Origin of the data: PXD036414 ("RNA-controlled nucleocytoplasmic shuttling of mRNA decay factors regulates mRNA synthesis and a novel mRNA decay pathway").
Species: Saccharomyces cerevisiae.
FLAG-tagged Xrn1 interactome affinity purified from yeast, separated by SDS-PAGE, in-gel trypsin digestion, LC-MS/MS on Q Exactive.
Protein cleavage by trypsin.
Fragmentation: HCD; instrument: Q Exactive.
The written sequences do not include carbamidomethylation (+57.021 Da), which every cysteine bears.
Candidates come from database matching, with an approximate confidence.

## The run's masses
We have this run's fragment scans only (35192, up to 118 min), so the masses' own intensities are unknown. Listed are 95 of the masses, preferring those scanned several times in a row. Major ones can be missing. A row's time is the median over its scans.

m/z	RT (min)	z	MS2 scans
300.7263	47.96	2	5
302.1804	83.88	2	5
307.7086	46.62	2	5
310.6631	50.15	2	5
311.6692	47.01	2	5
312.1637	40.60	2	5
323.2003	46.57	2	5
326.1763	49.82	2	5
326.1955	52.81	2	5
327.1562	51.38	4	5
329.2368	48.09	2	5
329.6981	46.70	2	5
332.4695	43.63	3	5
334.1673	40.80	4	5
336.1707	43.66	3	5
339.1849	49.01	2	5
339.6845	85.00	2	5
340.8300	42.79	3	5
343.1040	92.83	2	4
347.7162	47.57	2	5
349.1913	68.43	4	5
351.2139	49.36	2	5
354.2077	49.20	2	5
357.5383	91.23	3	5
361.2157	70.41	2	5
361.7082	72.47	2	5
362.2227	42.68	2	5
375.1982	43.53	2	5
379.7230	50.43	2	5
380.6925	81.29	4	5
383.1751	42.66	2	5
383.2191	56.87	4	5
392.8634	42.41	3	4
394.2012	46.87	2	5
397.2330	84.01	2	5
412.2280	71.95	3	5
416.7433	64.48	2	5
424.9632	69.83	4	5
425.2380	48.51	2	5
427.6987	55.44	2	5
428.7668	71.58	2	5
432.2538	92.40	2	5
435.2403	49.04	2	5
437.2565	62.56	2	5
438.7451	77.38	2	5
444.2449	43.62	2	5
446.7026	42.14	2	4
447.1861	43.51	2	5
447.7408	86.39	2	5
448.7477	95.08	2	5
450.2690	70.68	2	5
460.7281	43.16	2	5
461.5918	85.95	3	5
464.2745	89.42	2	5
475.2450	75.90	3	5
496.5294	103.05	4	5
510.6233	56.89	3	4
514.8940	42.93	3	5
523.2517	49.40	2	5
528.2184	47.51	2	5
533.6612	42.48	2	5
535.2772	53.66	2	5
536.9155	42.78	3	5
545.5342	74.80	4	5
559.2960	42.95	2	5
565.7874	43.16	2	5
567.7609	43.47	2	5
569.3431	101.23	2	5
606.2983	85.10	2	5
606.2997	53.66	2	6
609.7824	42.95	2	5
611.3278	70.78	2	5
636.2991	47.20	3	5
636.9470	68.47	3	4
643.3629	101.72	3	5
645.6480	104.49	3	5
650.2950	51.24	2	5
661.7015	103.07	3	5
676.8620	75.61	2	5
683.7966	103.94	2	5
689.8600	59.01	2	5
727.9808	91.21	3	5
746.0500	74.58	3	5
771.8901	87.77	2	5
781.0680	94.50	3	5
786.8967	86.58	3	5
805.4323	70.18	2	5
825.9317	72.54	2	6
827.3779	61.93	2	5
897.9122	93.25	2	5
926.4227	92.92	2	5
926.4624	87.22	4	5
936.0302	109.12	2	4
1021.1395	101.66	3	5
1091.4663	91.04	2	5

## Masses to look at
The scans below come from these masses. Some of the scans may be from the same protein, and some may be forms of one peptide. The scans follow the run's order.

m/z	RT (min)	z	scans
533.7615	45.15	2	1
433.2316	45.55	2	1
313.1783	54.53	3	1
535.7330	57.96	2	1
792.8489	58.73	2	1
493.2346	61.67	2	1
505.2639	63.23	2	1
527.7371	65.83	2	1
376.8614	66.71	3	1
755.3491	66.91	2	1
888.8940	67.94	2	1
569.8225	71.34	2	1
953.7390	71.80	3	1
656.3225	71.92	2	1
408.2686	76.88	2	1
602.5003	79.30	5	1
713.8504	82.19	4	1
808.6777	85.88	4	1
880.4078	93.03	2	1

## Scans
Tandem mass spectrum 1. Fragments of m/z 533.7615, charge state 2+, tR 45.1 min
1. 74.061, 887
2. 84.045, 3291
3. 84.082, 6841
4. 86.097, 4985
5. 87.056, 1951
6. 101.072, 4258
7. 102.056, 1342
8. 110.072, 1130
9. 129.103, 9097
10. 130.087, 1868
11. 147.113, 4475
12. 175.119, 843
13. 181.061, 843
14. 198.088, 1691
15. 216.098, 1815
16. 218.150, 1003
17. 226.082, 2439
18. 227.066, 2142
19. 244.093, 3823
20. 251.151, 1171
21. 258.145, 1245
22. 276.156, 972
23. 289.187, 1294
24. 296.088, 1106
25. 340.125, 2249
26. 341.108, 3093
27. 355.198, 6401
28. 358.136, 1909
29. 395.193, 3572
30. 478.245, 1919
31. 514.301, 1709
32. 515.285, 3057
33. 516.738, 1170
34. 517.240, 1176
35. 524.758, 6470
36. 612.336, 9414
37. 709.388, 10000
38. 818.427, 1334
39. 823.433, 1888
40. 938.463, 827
Matched peaks:
m/z 709.388: y7+
m/z 612.336: y6+
m/z 129.103: y1-H2O+
m/z 84.082: immonium K-NH3
m/z 524.758: precursor-H2O++
m/z 355.198: y7++
m/z 147.113: y1+
m/z 101.072: a1+
m/z 244.093: b2+
m/z 395.193: int(PPEA)
m/z 84.045: immonium E-H2O
m/z 341.108: b3-NH3+
m/z 515.285: y5+
m/z 226.082: b2-H2O+
m/z 340.125: b3-H2O+
m/z 227.066: b2-NH3+
m/z 87.056: immonium N
m/z 358.136: b3+
m/z 823.433: y8+
m/z 130.087: y1-NH3+
m/z 216.098: a2+
m/z 102.056: immonium E
m/z 289.187: y3+
m/z 258.145: y5++
m/z 218.150: y2+
m/z 938.463: y9+
Best hit: QDNPPPEAAK (high)
Source protein: Serine/arginine (SR)-type shuttling mRNA binding protein GBP2 (GBP2, P25555)

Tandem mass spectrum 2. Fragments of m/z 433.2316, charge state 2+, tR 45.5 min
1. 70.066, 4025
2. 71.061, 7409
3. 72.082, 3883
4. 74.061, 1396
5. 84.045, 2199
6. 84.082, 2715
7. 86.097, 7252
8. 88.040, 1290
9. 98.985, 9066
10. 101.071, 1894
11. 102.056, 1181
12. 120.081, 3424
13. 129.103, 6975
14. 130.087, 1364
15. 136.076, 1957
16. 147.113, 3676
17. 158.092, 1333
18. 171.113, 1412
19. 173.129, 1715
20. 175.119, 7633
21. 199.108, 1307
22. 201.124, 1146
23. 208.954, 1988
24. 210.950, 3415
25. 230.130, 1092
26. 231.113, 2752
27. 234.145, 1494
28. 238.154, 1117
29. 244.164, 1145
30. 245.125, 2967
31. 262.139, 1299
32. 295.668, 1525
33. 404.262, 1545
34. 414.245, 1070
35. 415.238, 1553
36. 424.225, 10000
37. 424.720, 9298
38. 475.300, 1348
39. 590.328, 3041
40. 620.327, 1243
Matched peaks:
m/z 424.225: precursor-H2O++
m/z 424.720: precursor-NH3++
m/z 175.119: y1+
m/z 120.081: immonium F
m/z 590.328: y5+
m/z 84.082: immonium K-NH3
m/z 84.045: immonium Q-NH3
m/z 101.071: a1+
m/z 404.262: y3+
m/z 295.668: y5++
m/z 74.061: immonium T
m/z 475.300: y4+
m/z 158.092: y1-NH3+
m/z 88.040: immonium D
m/z 238.154: y4++
Best hit: QFDATKR (fairly high)
Source protein: Serine/arginine (SR)-type shuttling mRNA binding protein GBP2 (GBP2, P25555)

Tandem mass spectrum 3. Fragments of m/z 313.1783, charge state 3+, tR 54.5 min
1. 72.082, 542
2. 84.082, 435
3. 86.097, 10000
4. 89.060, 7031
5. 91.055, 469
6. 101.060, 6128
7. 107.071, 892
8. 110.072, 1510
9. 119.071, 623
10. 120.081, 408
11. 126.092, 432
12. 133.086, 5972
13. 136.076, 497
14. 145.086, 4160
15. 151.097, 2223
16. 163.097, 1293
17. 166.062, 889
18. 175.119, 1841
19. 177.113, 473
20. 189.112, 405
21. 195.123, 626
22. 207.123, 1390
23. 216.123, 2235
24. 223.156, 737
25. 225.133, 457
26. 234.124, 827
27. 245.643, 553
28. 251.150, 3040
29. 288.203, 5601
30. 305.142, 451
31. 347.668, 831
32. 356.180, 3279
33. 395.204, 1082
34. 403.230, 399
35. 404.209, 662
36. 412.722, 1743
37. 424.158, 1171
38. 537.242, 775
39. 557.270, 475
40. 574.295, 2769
Matched peaks:
m/z 86.097: immonium L/I
m/z 288.203: y2+
m/z 356.180: y6++
m/z 574.295: y5+
m/z 175.119: y1+
m/z 412.722: y7++
m/z 110.072: immonium H
m/z 424.158: int(HGND)
m/z 347.668: y6-NH3++
m/z 404.209: y7-NH3++
m/z 557.270: y5-NH3+
m/z 403.230: y3+
Best hit: LLHGNDIR (high)
Source protein: U3 small nucleolar RNA-associated protein 4 (UTP4, Q06679)

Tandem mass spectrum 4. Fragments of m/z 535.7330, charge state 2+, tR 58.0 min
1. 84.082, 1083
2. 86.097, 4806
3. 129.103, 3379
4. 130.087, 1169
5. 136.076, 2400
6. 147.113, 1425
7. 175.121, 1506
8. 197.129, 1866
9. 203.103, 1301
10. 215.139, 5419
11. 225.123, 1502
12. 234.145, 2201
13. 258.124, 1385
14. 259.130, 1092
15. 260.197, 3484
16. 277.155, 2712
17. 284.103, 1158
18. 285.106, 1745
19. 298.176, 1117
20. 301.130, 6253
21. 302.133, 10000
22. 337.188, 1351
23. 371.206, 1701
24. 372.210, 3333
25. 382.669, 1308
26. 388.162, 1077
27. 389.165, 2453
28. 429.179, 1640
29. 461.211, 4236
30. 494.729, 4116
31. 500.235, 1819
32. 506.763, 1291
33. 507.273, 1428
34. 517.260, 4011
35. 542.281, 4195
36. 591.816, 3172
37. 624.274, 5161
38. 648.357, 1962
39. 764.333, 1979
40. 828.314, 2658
Matched peaks:
m/z 215.139: a2+
m/z 624.274: y5+
m/z 86.097: immonium L/I
m/z 461.211: y4+
m/z 136.076: immonium Y
m/z 764.333: y7-CH4SO+
m/z 429.179: b4-H2O+
m/z 175.121: y1+
m/z 225.123: b2-H2O+
Best hit: ELGM[Oxidation]YGNDR (fairly high)
Source protein: Serine/arginine (SR)-type shuttling mRNA binding protein GBP2 (GBP2, P25555)

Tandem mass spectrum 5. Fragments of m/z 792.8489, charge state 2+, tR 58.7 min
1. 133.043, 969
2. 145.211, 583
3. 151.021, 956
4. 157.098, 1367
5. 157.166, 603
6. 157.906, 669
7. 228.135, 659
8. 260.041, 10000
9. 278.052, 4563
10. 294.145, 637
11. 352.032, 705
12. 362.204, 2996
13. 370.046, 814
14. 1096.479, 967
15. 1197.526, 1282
Matched peaks:
m/z 362.204: y3+
m/z 157.098: b2+
m/z 1197.526: y10+
m/z 133.043: immonium C(cam)
m/z 1096.479: y9+
m/z 228.135: b3+
Best hit: VGACTDEEM[Oxidation]TISQK (fairly high)
Source protein: Exosome complex component RRP43 (RRP43, P25359)

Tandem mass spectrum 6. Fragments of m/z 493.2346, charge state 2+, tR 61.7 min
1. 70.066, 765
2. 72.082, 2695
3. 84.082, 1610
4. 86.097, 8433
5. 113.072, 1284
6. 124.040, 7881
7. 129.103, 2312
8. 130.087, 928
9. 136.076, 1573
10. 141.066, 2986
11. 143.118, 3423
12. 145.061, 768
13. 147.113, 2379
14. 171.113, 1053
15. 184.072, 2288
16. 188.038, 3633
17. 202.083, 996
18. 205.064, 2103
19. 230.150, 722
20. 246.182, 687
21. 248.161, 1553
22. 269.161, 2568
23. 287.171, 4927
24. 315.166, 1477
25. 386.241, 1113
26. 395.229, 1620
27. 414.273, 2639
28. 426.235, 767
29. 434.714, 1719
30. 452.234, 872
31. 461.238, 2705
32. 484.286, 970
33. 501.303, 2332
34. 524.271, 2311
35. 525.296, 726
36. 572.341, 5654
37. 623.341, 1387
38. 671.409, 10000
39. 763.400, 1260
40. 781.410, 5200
Matched peaks:
m/z 781.410: y7+
m/z 141.066: b2-CH4SO+
m/z 461.238: precursor-CH4SO++
m/z 72.082: immonium V
m/z 147.113: y1+
m/z 129.103: y1-H2O+
m/z 524.271: y4+
m/z 205.064: b2+
m/z 395.229: y3+
m/z 84.082: immonium K-NH3
m/z 248.161: y2+
m/z 623.341: y5+
m/z 763.400: y7-H2O+
m/z 130.087: y1-NH3+
m/z 230.150: y2-H2O+
Best hit: GM[Oxidation]GTVEFTK (fairly high)
Source protein: Serine/arginine (SR)-type shuttling mRNA binding protein GBP2 (GBP2, P25555)

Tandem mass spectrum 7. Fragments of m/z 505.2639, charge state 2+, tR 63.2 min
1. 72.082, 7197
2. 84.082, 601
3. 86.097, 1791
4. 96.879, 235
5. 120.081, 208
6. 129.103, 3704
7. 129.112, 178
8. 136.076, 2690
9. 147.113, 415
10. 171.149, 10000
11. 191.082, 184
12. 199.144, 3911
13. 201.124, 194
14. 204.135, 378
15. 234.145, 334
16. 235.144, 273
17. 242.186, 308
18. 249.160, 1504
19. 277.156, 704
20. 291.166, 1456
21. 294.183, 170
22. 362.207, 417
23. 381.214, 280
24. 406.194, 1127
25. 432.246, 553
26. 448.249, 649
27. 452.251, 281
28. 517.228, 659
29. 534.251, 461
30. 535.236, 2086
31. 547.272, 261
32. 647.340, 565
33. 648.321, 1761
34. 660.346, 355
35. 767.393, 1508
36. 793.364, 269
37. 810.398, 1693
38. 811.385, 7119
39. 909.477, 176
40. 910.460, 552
Matched peaks: nothing assigned
Best hit: not identified
A peptide near this m/z would explain some peaks: VVYIQDSGK (2+, m/z 504.77): y1+ 147.113, b2+ 199.144, y2+ 204.135, y3+ 291.166, b3+ 362.207, y4+ 406.194, y5+ 534.251, y6+ 647.340, y7+ 810.398

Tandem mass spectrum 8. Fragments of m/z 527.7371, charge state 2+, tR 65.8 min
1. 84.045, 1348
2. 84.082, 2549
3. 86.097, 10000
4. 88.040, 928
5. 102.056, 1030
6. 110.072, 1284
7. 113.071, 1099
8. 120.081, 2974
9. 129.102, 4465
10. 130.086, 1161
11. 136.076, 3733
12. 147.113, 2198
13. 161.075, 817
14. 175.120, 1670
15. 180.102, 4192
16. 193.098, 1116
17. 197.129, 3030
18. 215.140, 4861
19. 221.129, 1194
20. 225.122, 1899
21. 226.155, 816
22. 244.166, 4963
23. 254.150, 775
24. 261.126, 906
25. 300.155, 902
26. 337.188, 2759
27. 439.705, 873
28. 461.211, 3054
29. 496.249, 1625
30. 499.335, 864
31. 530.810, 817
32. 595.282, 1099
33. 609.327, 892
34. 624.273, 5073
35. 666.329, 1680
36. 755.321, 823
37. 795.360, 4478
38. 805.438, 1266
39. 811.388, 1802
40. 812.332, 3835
Against scan 4, this peptide measures about 15.99 Da lighter. Recurring here: that scan's y1+, y4+ and y5+.
Matched peaks:
m/z 86.097: immonium L/I
m/z 624.273: y5+
m/z 215.140: a2+
m/z 812.332: y7+
m/z 136.076: immonium Y
m/z 461.211: y4+
m/z 225.122: b2-H2O+
m/z 175.120: y1+
m/z 84.045: immonium E-H2O
m/z 102.056: a1+
m/z 88.040: immonium D
m/z 300.155: b3+
m/z 755.321: y6+
Best hit: ELGMYGNDR (high)
Source protein: Serine/arginine (SR)-type shuttling mRNA binding protein GBP2 (GBP2, P25555)

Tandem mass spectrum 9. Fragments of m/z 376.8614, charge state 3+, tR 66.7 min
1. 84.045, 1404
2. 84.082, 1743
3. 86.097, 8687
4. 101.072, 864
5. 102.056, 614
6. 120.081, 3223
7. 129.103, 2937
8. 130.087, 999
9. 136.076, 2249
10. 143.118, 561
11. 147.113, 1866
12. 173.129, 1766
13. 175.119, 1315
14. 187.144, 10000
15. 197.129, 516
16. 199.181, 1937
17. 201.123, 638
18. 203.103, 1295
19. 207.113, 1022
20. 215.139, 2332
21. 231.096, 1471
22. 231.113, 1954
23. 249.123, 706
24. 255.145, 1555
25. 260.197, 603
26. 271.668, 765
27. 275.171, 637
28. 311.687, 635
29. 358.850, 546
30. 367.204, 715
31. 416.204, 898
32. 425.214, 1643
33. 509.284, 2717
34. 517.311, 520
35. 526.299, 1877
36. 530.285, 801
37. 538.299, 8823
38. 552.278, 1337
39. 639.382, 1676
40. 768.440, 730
Matched peaks:
m/z 86.097: immonium L/I
m/z 120.081: immonium F
m/z 129.103: y1-H2O+
m/z 509.284: y5+
m/z 147.113: y1+
m/z 84.082: immonium K-NH3
m/z 255.145: y5++
m/z 84.045: immonium E-H2O
m/z 130.087: y1-NH3+
m/z 367.204: y7-H2O++
m/z 249.123: a2+
m/z 275.171: y3+
m/z 311.687: y6++
m/z 102.056: a1+
Best hit: EFTEIPHAGK (fairly high)
Source protein: Ribosome biogenesis protein NOP53 (NOP53, Q12080)

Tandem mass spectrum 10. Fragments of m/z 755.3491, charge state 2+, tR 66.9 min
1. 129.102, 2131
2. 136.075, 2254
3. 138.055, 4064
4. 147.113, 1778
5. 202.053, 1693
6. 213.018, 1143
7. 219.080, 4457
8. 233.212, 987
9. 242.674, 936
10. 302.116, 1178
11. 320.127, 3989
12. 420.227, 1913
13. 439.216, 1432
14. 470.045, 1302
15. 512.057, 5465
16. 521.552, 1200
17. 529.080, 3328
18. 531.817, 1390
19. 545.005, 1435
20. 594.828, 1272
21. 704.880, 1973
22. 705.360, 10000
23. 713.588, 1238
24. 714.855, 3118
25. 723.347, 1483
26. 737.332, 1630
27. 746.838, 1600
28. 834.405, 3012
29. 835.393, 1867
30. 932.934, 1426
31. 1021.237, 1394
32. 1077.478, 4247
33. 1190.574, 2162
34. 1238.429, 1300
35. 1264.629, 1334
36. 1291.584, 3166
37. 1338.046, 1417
Matched peaks:
m/z 705.360: y6+
m/z 219.080: b2+
m/z 1077.478: y9+
m/z 320.127: b3+
m/z 834.405: y7+
m/z 1190.574: y10+
m/z 129.102: y1-H2O+
m/z 420.227: y3+
m/z 147.113: y1+
m/z 746.838: precursor-NH3++
m/z 723.347: precursor-CH4SO++
m/z 302.116: b3-H2O+
Best hit: AM[Oxidation]TLNEEPSTCLK (high)
Source protein: E3 ubiquitin-protein ligase PEP5 (PEP5, P12868)

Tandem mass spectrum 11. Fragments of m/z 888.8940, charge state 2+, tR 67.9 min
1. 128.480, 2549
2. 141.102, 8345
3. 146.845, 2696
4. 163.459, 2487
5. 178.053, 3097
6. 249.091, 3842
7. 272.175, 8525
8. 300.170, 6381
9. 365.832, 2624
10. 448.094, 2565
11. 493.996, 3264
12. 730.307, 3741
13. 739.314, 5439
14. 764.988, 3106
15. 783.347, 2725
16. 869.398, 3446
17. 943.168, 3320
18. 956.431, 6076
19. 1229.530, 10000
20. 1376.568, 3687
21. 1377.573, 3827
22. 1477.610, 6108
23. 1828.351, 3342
Matched peaks:
m/z 1229.530: y11+
m/z 272.175: a2+
m/z 300.170: b2+
m/z 1477.610: y13+
m/z 956.431: y8+
m/z 739.314: y13++
m/z 249.091: int(TM[Oxidation])
m/z 1377.573: y12+ M+1
m/z 730.307: y13-H2O++
m/z 1376.568: y12+
m/z 869.398: y7+
Best hit: IWTM[Oxidation]GTDSSTEQNYK (fairly high)
Source protein: U3 small nucleolar RNA-associated protein 4 (UTP4, Q06679)

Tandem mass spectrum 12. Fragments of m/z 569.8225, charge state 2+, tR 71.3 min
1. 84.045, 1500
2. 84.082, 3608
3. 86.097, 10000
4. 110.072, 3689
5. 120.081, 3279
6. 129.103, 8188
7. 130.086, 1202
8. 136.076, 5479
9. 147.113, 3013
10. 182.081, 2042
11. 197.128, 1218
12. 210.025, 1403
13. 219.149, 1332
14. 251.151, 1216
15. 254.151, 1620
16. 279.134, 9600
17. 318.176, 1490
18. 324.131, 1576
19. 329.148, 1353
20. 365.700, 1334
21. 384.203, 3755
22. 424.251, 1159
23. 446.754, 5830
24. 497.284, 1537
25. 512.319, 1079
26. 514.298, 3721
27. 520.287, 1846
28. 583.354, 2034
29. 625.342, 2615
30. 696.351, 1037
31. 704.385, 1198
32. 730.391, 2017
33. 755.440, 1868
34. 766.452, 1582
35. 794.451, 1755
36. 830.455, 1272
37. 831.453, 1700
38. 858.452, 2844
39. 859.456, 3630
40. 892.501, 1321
Matched peaks:
m/z 86.097: immonium L/I
m/z 129.103: y1-H2O+
m/z 446.754: y8++
m/z 384.203: b3+
m/z 514.298: y5+
m/z 110.072: immonium H
m/z 84.082: immonium K-NH3
m/z 120.081: immonium F
m/z 147.113: y1+
m/z 625.342: b5+
m/z 755.440: y7+
m/z 520.287: y9++
m/z 254.151: int(PVG)
m/z 497.284: b4+
m/z 84.045: immonium Q-NH3
m/z 318.176: y3+
m/z 219.149: a2+
m/z 892.501: y8+
m/z 197.128: int(PV)
m/z 251.151: int(HL)
m/z 130.086: y1-NH3+
m/z 704.385: b6-H2O+
Best hit: VFHLQPVGNK (high)
Source protein: U3 small nucleolar RNA-associated protein 4 (UTP4, Q06679)

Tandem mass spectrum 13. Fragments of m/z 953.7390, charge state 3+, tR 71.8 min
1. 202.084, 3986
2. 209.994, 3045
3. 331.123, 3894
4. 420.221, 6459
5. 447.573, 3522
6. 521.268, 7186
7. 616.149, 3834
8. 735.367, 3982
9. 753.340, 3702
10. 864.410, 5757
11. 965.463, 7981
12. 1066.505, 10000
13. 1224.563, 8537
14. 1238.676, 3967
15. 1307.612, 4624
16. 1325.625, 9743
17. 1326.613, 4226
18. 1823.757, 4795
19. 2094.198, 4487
Matched peaks:
m/z 1066.505: y10+
m/z 1325.625: y13+
m/z 1224.563: y12+
m/z 965.463: y9+
m/z 521.268: y5+
m/z 420.221: y4+
m/z 864.410: y8+
m/z 1307.612: y13-H2O+
m/z 202.084: b2+
m/z 735.367: y7+
m/z 331.123: b3+
Best hit: SNESLDDNEEEDGVTGTTTEDVTGTSR selected as M+1 (fairly high)
Source protein: Cruciform DNA-recognizing protein 1 (CRP1, P38845)

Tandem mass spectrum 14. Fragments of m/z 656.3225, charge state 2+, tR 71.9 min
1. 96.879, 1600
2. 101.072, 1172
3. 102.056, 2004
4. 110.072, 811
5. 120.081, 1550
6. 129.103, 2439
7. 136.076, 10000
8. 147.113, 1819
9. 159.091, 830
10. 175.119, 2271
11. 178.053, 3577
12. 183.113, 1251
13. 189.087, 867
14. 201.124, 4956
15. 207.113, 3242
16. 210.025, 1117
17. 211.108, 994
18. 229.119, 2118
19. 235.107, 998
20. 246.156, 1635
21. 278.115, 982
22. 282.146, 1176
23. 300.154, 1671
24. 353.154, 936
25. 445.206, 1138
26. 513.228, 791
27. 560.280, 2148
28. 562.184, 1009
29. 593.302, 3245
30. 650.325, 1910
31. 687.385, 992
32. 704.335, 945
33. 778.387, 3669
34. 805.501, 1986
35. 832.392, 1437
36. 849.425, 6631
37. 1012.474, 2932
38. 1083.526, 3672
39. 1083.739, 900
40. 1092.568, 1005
Matched peaks:
m/z 136.076: immonium Y
m/z 849.425: y7+
m/z 201.124: a2+
m/z 1083.526: y9+
m/z 778.387: y6+
m/z 207.113: int(AY-CO)
m/z 1012.474: y8+
m/z 175.119: y1+
m/z 229.119: b2+
m/z 102.056: a1+
m/z 650.325: y5+
m/z 300.154: b3+
m/z 246.156: y2+
m/z 120.081: immonium F
m/z 832.392: y7-NH3+
m/z 282.146: b3-H2O+
m/z 101.072: immonium Q
m/z 445.206: b4-H2O+
m/z 235.107: int(AY)
m/z 211.108: b2-H2O+
Best hit: EVAYAQEQFAR (high)
Source protein: Activator of SKN7 protein 10 (ASK10, P48361)

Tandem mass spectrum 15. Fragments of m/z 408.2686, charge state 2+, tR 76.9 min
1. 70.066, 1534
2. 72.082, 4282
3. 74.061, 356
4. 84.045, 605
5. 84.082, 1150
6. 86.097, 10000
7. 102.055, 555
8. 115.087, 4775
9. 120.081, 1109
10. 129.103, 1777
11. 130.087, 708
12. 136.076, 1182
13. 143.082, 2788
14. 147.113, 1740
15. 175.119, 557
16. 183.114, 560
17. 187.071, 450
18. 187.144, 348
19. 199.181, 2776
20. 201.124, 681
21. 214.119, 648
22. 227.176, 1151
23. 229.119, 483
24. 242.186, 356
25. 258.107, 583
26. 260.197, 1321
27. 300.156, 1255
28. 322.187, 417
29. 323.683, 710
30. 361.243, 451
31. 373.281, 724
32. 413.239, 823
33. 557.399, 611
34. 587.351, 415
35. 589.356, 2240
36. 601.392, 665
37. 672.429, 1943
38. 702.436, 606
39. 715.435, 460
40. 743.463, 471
Matched peaks:
m/z 86.097: immonium L/I
m/z 199.181: a2+
m/z 589.356: y5+
m/z 129.103: y1-H2O+
m/z 147.113: y1+
m/z 260.197: y2+
m/z 227.176: b2+
m/z 84.082: immonium K-NH3
m/z 130.087: y1-NH3+
m/z 702.436: y6+
m/z 84.045: immonium E-H2O
m/z 102.055: immonium E
m/z 242.186: y2-H2O+
Best hit: IIISELK (low); alternatively LLVETLK (very low)
The fragments do not clearly separate these candidates.
Source protein: Superkiller protein 3 (SKI3, P17883) (or a close relative), if the peptide is right

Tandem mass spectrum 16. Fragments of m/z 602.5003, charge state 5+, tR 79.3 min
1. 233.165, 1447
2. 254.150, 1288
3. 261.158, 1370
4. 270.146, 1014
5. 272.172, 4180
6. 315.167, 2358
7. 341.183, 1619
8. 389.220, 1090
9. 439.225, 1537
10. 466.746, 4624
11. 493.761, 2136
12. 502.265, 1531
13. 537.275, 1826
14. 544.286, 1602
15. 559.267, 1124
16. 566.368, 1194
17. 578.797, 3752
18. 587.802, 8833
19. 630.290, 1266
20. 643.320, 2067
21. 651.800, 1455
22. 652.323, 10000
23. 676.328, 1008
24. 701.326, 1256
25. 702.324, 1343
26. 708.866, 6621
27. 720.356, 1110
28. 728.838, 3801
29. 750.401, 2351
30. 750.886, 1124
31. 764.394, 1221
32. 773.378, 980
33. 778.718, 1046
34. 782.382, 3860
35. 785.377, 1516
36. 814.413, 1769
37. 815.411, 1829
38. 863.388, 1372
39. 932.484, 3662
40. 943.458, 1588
Matched peaks:
m/z 728.838: b13++
m/z 537.275: y16+++
m/z 785.377: b14++
m/z 651.800: b11++
m/z 720.356: y14++
m/z 676.328: y13-NH3++
Best hit: REDLEDTRGTEPGLAQDAAVHIDETAAK (low)
Source protein: Serine/arginine (SR)-type shuttling mRNA binding protein GBP2 (GBP2, P25555), if the peptide is right

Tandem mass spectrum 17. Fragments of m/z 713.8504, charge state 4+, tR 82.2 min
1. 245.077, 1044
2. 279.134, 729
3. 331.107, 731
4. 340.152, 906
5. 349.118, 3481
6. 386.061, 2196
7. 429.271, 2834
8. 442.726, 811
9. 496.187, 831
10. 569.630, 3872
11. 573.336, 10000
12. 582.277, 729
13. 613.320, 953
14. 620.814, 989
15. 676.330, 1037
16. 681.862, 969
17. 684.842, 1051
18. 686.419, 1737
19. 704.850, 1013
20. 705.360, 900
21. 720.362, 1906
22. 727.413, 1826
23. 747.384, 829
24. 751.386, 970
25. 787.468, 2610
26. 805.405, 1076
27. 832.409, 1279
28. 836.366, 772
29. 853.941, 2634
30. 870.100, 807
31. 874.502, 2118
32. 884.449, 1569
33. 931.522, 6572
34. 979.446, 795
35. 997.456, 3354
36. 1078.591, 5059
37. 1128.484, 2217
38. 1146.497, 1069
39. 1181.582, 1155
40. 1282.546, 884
Matched peaks:
m/z 569.630: y17+++
m/z 853.941: y17++
m/z 1128.484: b10-H2O+
m/z 720.362: y14++
m/z 884.449: y8+
m/z 832.409: y24+++
m/z 1146.497: b10+
m/z 684.842: y13++
m/z 245.077: b2+
m/z 676.330: y13-NH3++
m/z 620.814: y12++
m/z 340.152: b3-H2O+
m/z 1282.546: b12-H2O+
m/z 747.384: y7+
m/z 442.726: y8++
m/z 870.100: y25+++
Best hit: EDLEDTRGTEPGLAQDAAVHIDETAAK (fairly high)
Source protein: Serine/arginine (SR)-type shuttling mRNA binding protein GBP2 (GBP2, P25555)
Apparently also in the isolation window: NSM[Oxidation]FGSTIPSTLR (2+, m/z 713.86): b3+ 349.118, b4+ 496.187, y5+ 573.336, y6+ 686.419, y7+ 787.468, y8+ 874.502, y9+ 931.522, y10+ 1078.591

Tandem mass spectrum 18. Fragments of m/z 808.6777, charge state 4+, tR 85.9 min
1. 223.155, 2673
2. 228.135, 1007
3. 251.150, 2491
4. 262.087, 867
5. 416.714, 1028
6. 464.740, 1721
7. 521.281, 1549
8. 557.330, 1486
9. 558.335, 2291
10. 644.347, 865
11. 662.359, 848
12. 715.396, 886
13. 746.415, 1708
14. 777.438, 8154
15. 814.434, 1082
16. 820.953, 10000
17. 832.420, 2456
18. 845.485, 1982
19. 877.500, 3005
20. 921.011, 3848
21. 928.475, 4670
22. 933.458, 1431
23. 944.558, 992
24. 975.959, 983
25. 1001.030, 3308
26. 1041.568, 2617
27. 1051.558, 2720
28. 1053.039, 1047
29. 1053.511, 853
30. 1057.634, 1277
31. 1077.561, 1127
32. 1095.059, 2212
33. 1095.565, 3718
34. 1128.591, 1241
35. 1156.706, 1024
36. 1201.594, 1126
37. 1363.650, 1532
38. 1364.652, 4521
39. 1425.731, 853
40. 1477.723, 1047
Matched peaks:
m/z 820.953: y16++
m/z 777.438: y15++
m/z 928.475: b8+
m/z 921.011: y18++
m/z 1095.565: y21++ M+1
m/z 1001.030: y19++
m/z 877.500: y17++
m/z 1051.558: y20++
m/z 1041.568: b9+
m/z 1095.059: y21++
m/z 845.485: y8+
m/z 464.740: b8++
m/z 746.415: y7+
m/z 521.281: b9++
m/z 1057.634: y10+
m/z 1128.591: b10+
m/z 814.434: b7+
m/z 1156.706: y11+
m/z 228.135: int(NI)
m/z 944.558: y9+
m/z 262.087: int(TC)
Best hit: LTLKDDQNISTCSLSPDGQVLVVGRPSTTK selected as M+2 (fairly high)
Source protein: U3 small nucleolar RNA-associated protein 4 (UTP4, Q06679)

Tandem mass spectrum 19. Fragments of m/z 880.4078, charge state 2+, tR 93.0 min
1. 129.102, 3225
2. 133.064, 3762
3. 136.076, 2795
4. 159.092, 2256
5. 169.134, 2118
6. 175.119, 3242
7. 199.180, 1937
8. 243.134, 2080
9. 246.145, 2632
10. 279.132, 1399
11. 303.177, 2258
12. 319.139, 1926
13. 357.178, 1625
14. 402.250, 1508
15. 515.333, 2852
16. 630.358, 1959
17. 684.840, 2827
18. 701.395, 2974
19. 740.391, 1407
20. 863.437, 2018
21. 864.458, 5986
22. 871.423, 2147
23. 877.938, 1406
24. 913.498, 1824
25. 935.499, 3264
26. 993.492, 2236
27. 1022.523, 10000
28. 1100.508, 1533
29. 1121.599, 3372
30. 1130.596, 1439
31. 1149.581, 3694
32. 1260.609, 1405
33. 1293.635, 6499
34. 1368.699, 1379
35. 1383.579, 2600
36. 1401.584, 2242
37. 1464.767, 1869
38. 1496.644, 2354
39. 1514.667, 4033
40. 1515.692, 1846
Matched peaks:
m/z 1022.523: y9+
m/z 1293.635: y12+
m/z 864.458: y7+
m/z 1121.599: y10+
m/z 935.499: y8+
m/z 175.119: y1+
m/z 701.395: y6+
m/z 515.333: y4+
m/z 136.076: immonium Y
m/z 303.177: y2+
m/z 630.358: y5+
m/z 319.139: b3+
m/z 402.250: y3+
Best hit: GFNM[Oxidation]GDVSAYADLVQR selected as M+1 (high)
Source protein: S-adenosyl-L-methionine-dependent tRNA 4-demethylwyosine synthase (TYW1, Q08960)

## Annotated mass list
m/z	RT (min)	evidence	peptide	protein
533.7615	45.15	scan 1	QDNPPPEAAK	GBP2
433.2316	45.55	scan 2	QFDATKR	GBP2
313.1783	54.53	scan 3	LLHGNDIR	UTP4
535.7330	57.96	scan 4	ELGM[Oxidation]YGNDR	GBP2
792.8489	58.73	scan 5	VGACTDEEM[Oxidation]TISQK	RRP43
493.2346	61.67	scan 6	GM[Oxidation]GTVEFTK	GBP2
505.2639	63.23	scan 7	unlabelled	-
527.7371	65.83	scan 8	ELGMYGNDR	GBP2
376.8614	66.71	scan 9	EFTEIPHAGK	NOP53
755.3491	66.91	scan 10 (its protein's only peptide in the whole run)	AM[Oxidation]TLNEEPSTCLK	PEP5 (rests on one peptide)
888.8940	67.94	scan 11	IWTM[Oxidation]GTDSSTEQNYK	UTP4
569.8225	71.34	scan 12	VFHLQPVGNK	UTP4
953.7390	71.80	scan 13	SNESLDDNEEEDGVTGTTTEDVTGTSR selected as M+1	CRP1
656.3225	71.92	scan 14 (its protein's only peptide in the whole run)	EVAYAQEQFAR	ASK10 (rests on one peptide)
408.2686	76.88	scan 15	IIISELK (uncertain)	SKI3 (or a close relative), if the peptide is right
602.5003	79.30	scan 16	REDLEDTRGTEPGLAQDAAVHIDETAAK (uncertain)	GBP2, if the peptide is right
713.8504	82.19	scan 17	EDLEDTRGTEPGLAQDAAVHIDETAAK	GBP2
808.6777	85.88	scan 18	LTLKDDQNISTCSLSPDGQVLVVGRPSTTK selected as M+2	UTP4
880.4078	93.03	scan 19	GFNM[Oxidation]GDVSAYADLVQR selected as M+1	TYW1

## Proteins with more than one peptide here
- Scans 1, 2, 4, 6, 8 and 17: 5 peptides of Serine/arginine (SR)-type shuttling mRNA binding protein GBP2 (GBP2, P25555). These scans cover residues 4-12, 112-118, 162-170, 195-204 and 310-336 of its 427 residues. Scan 16 may belong here too.
- Scans 3, 11, 12 and 18: 4 peptides of U3 small nucleolar RNA-associated protein 4 (UTP4, Q06679). These scans cover residues 327-334, 401-415 and 420-459 of its 776 residues.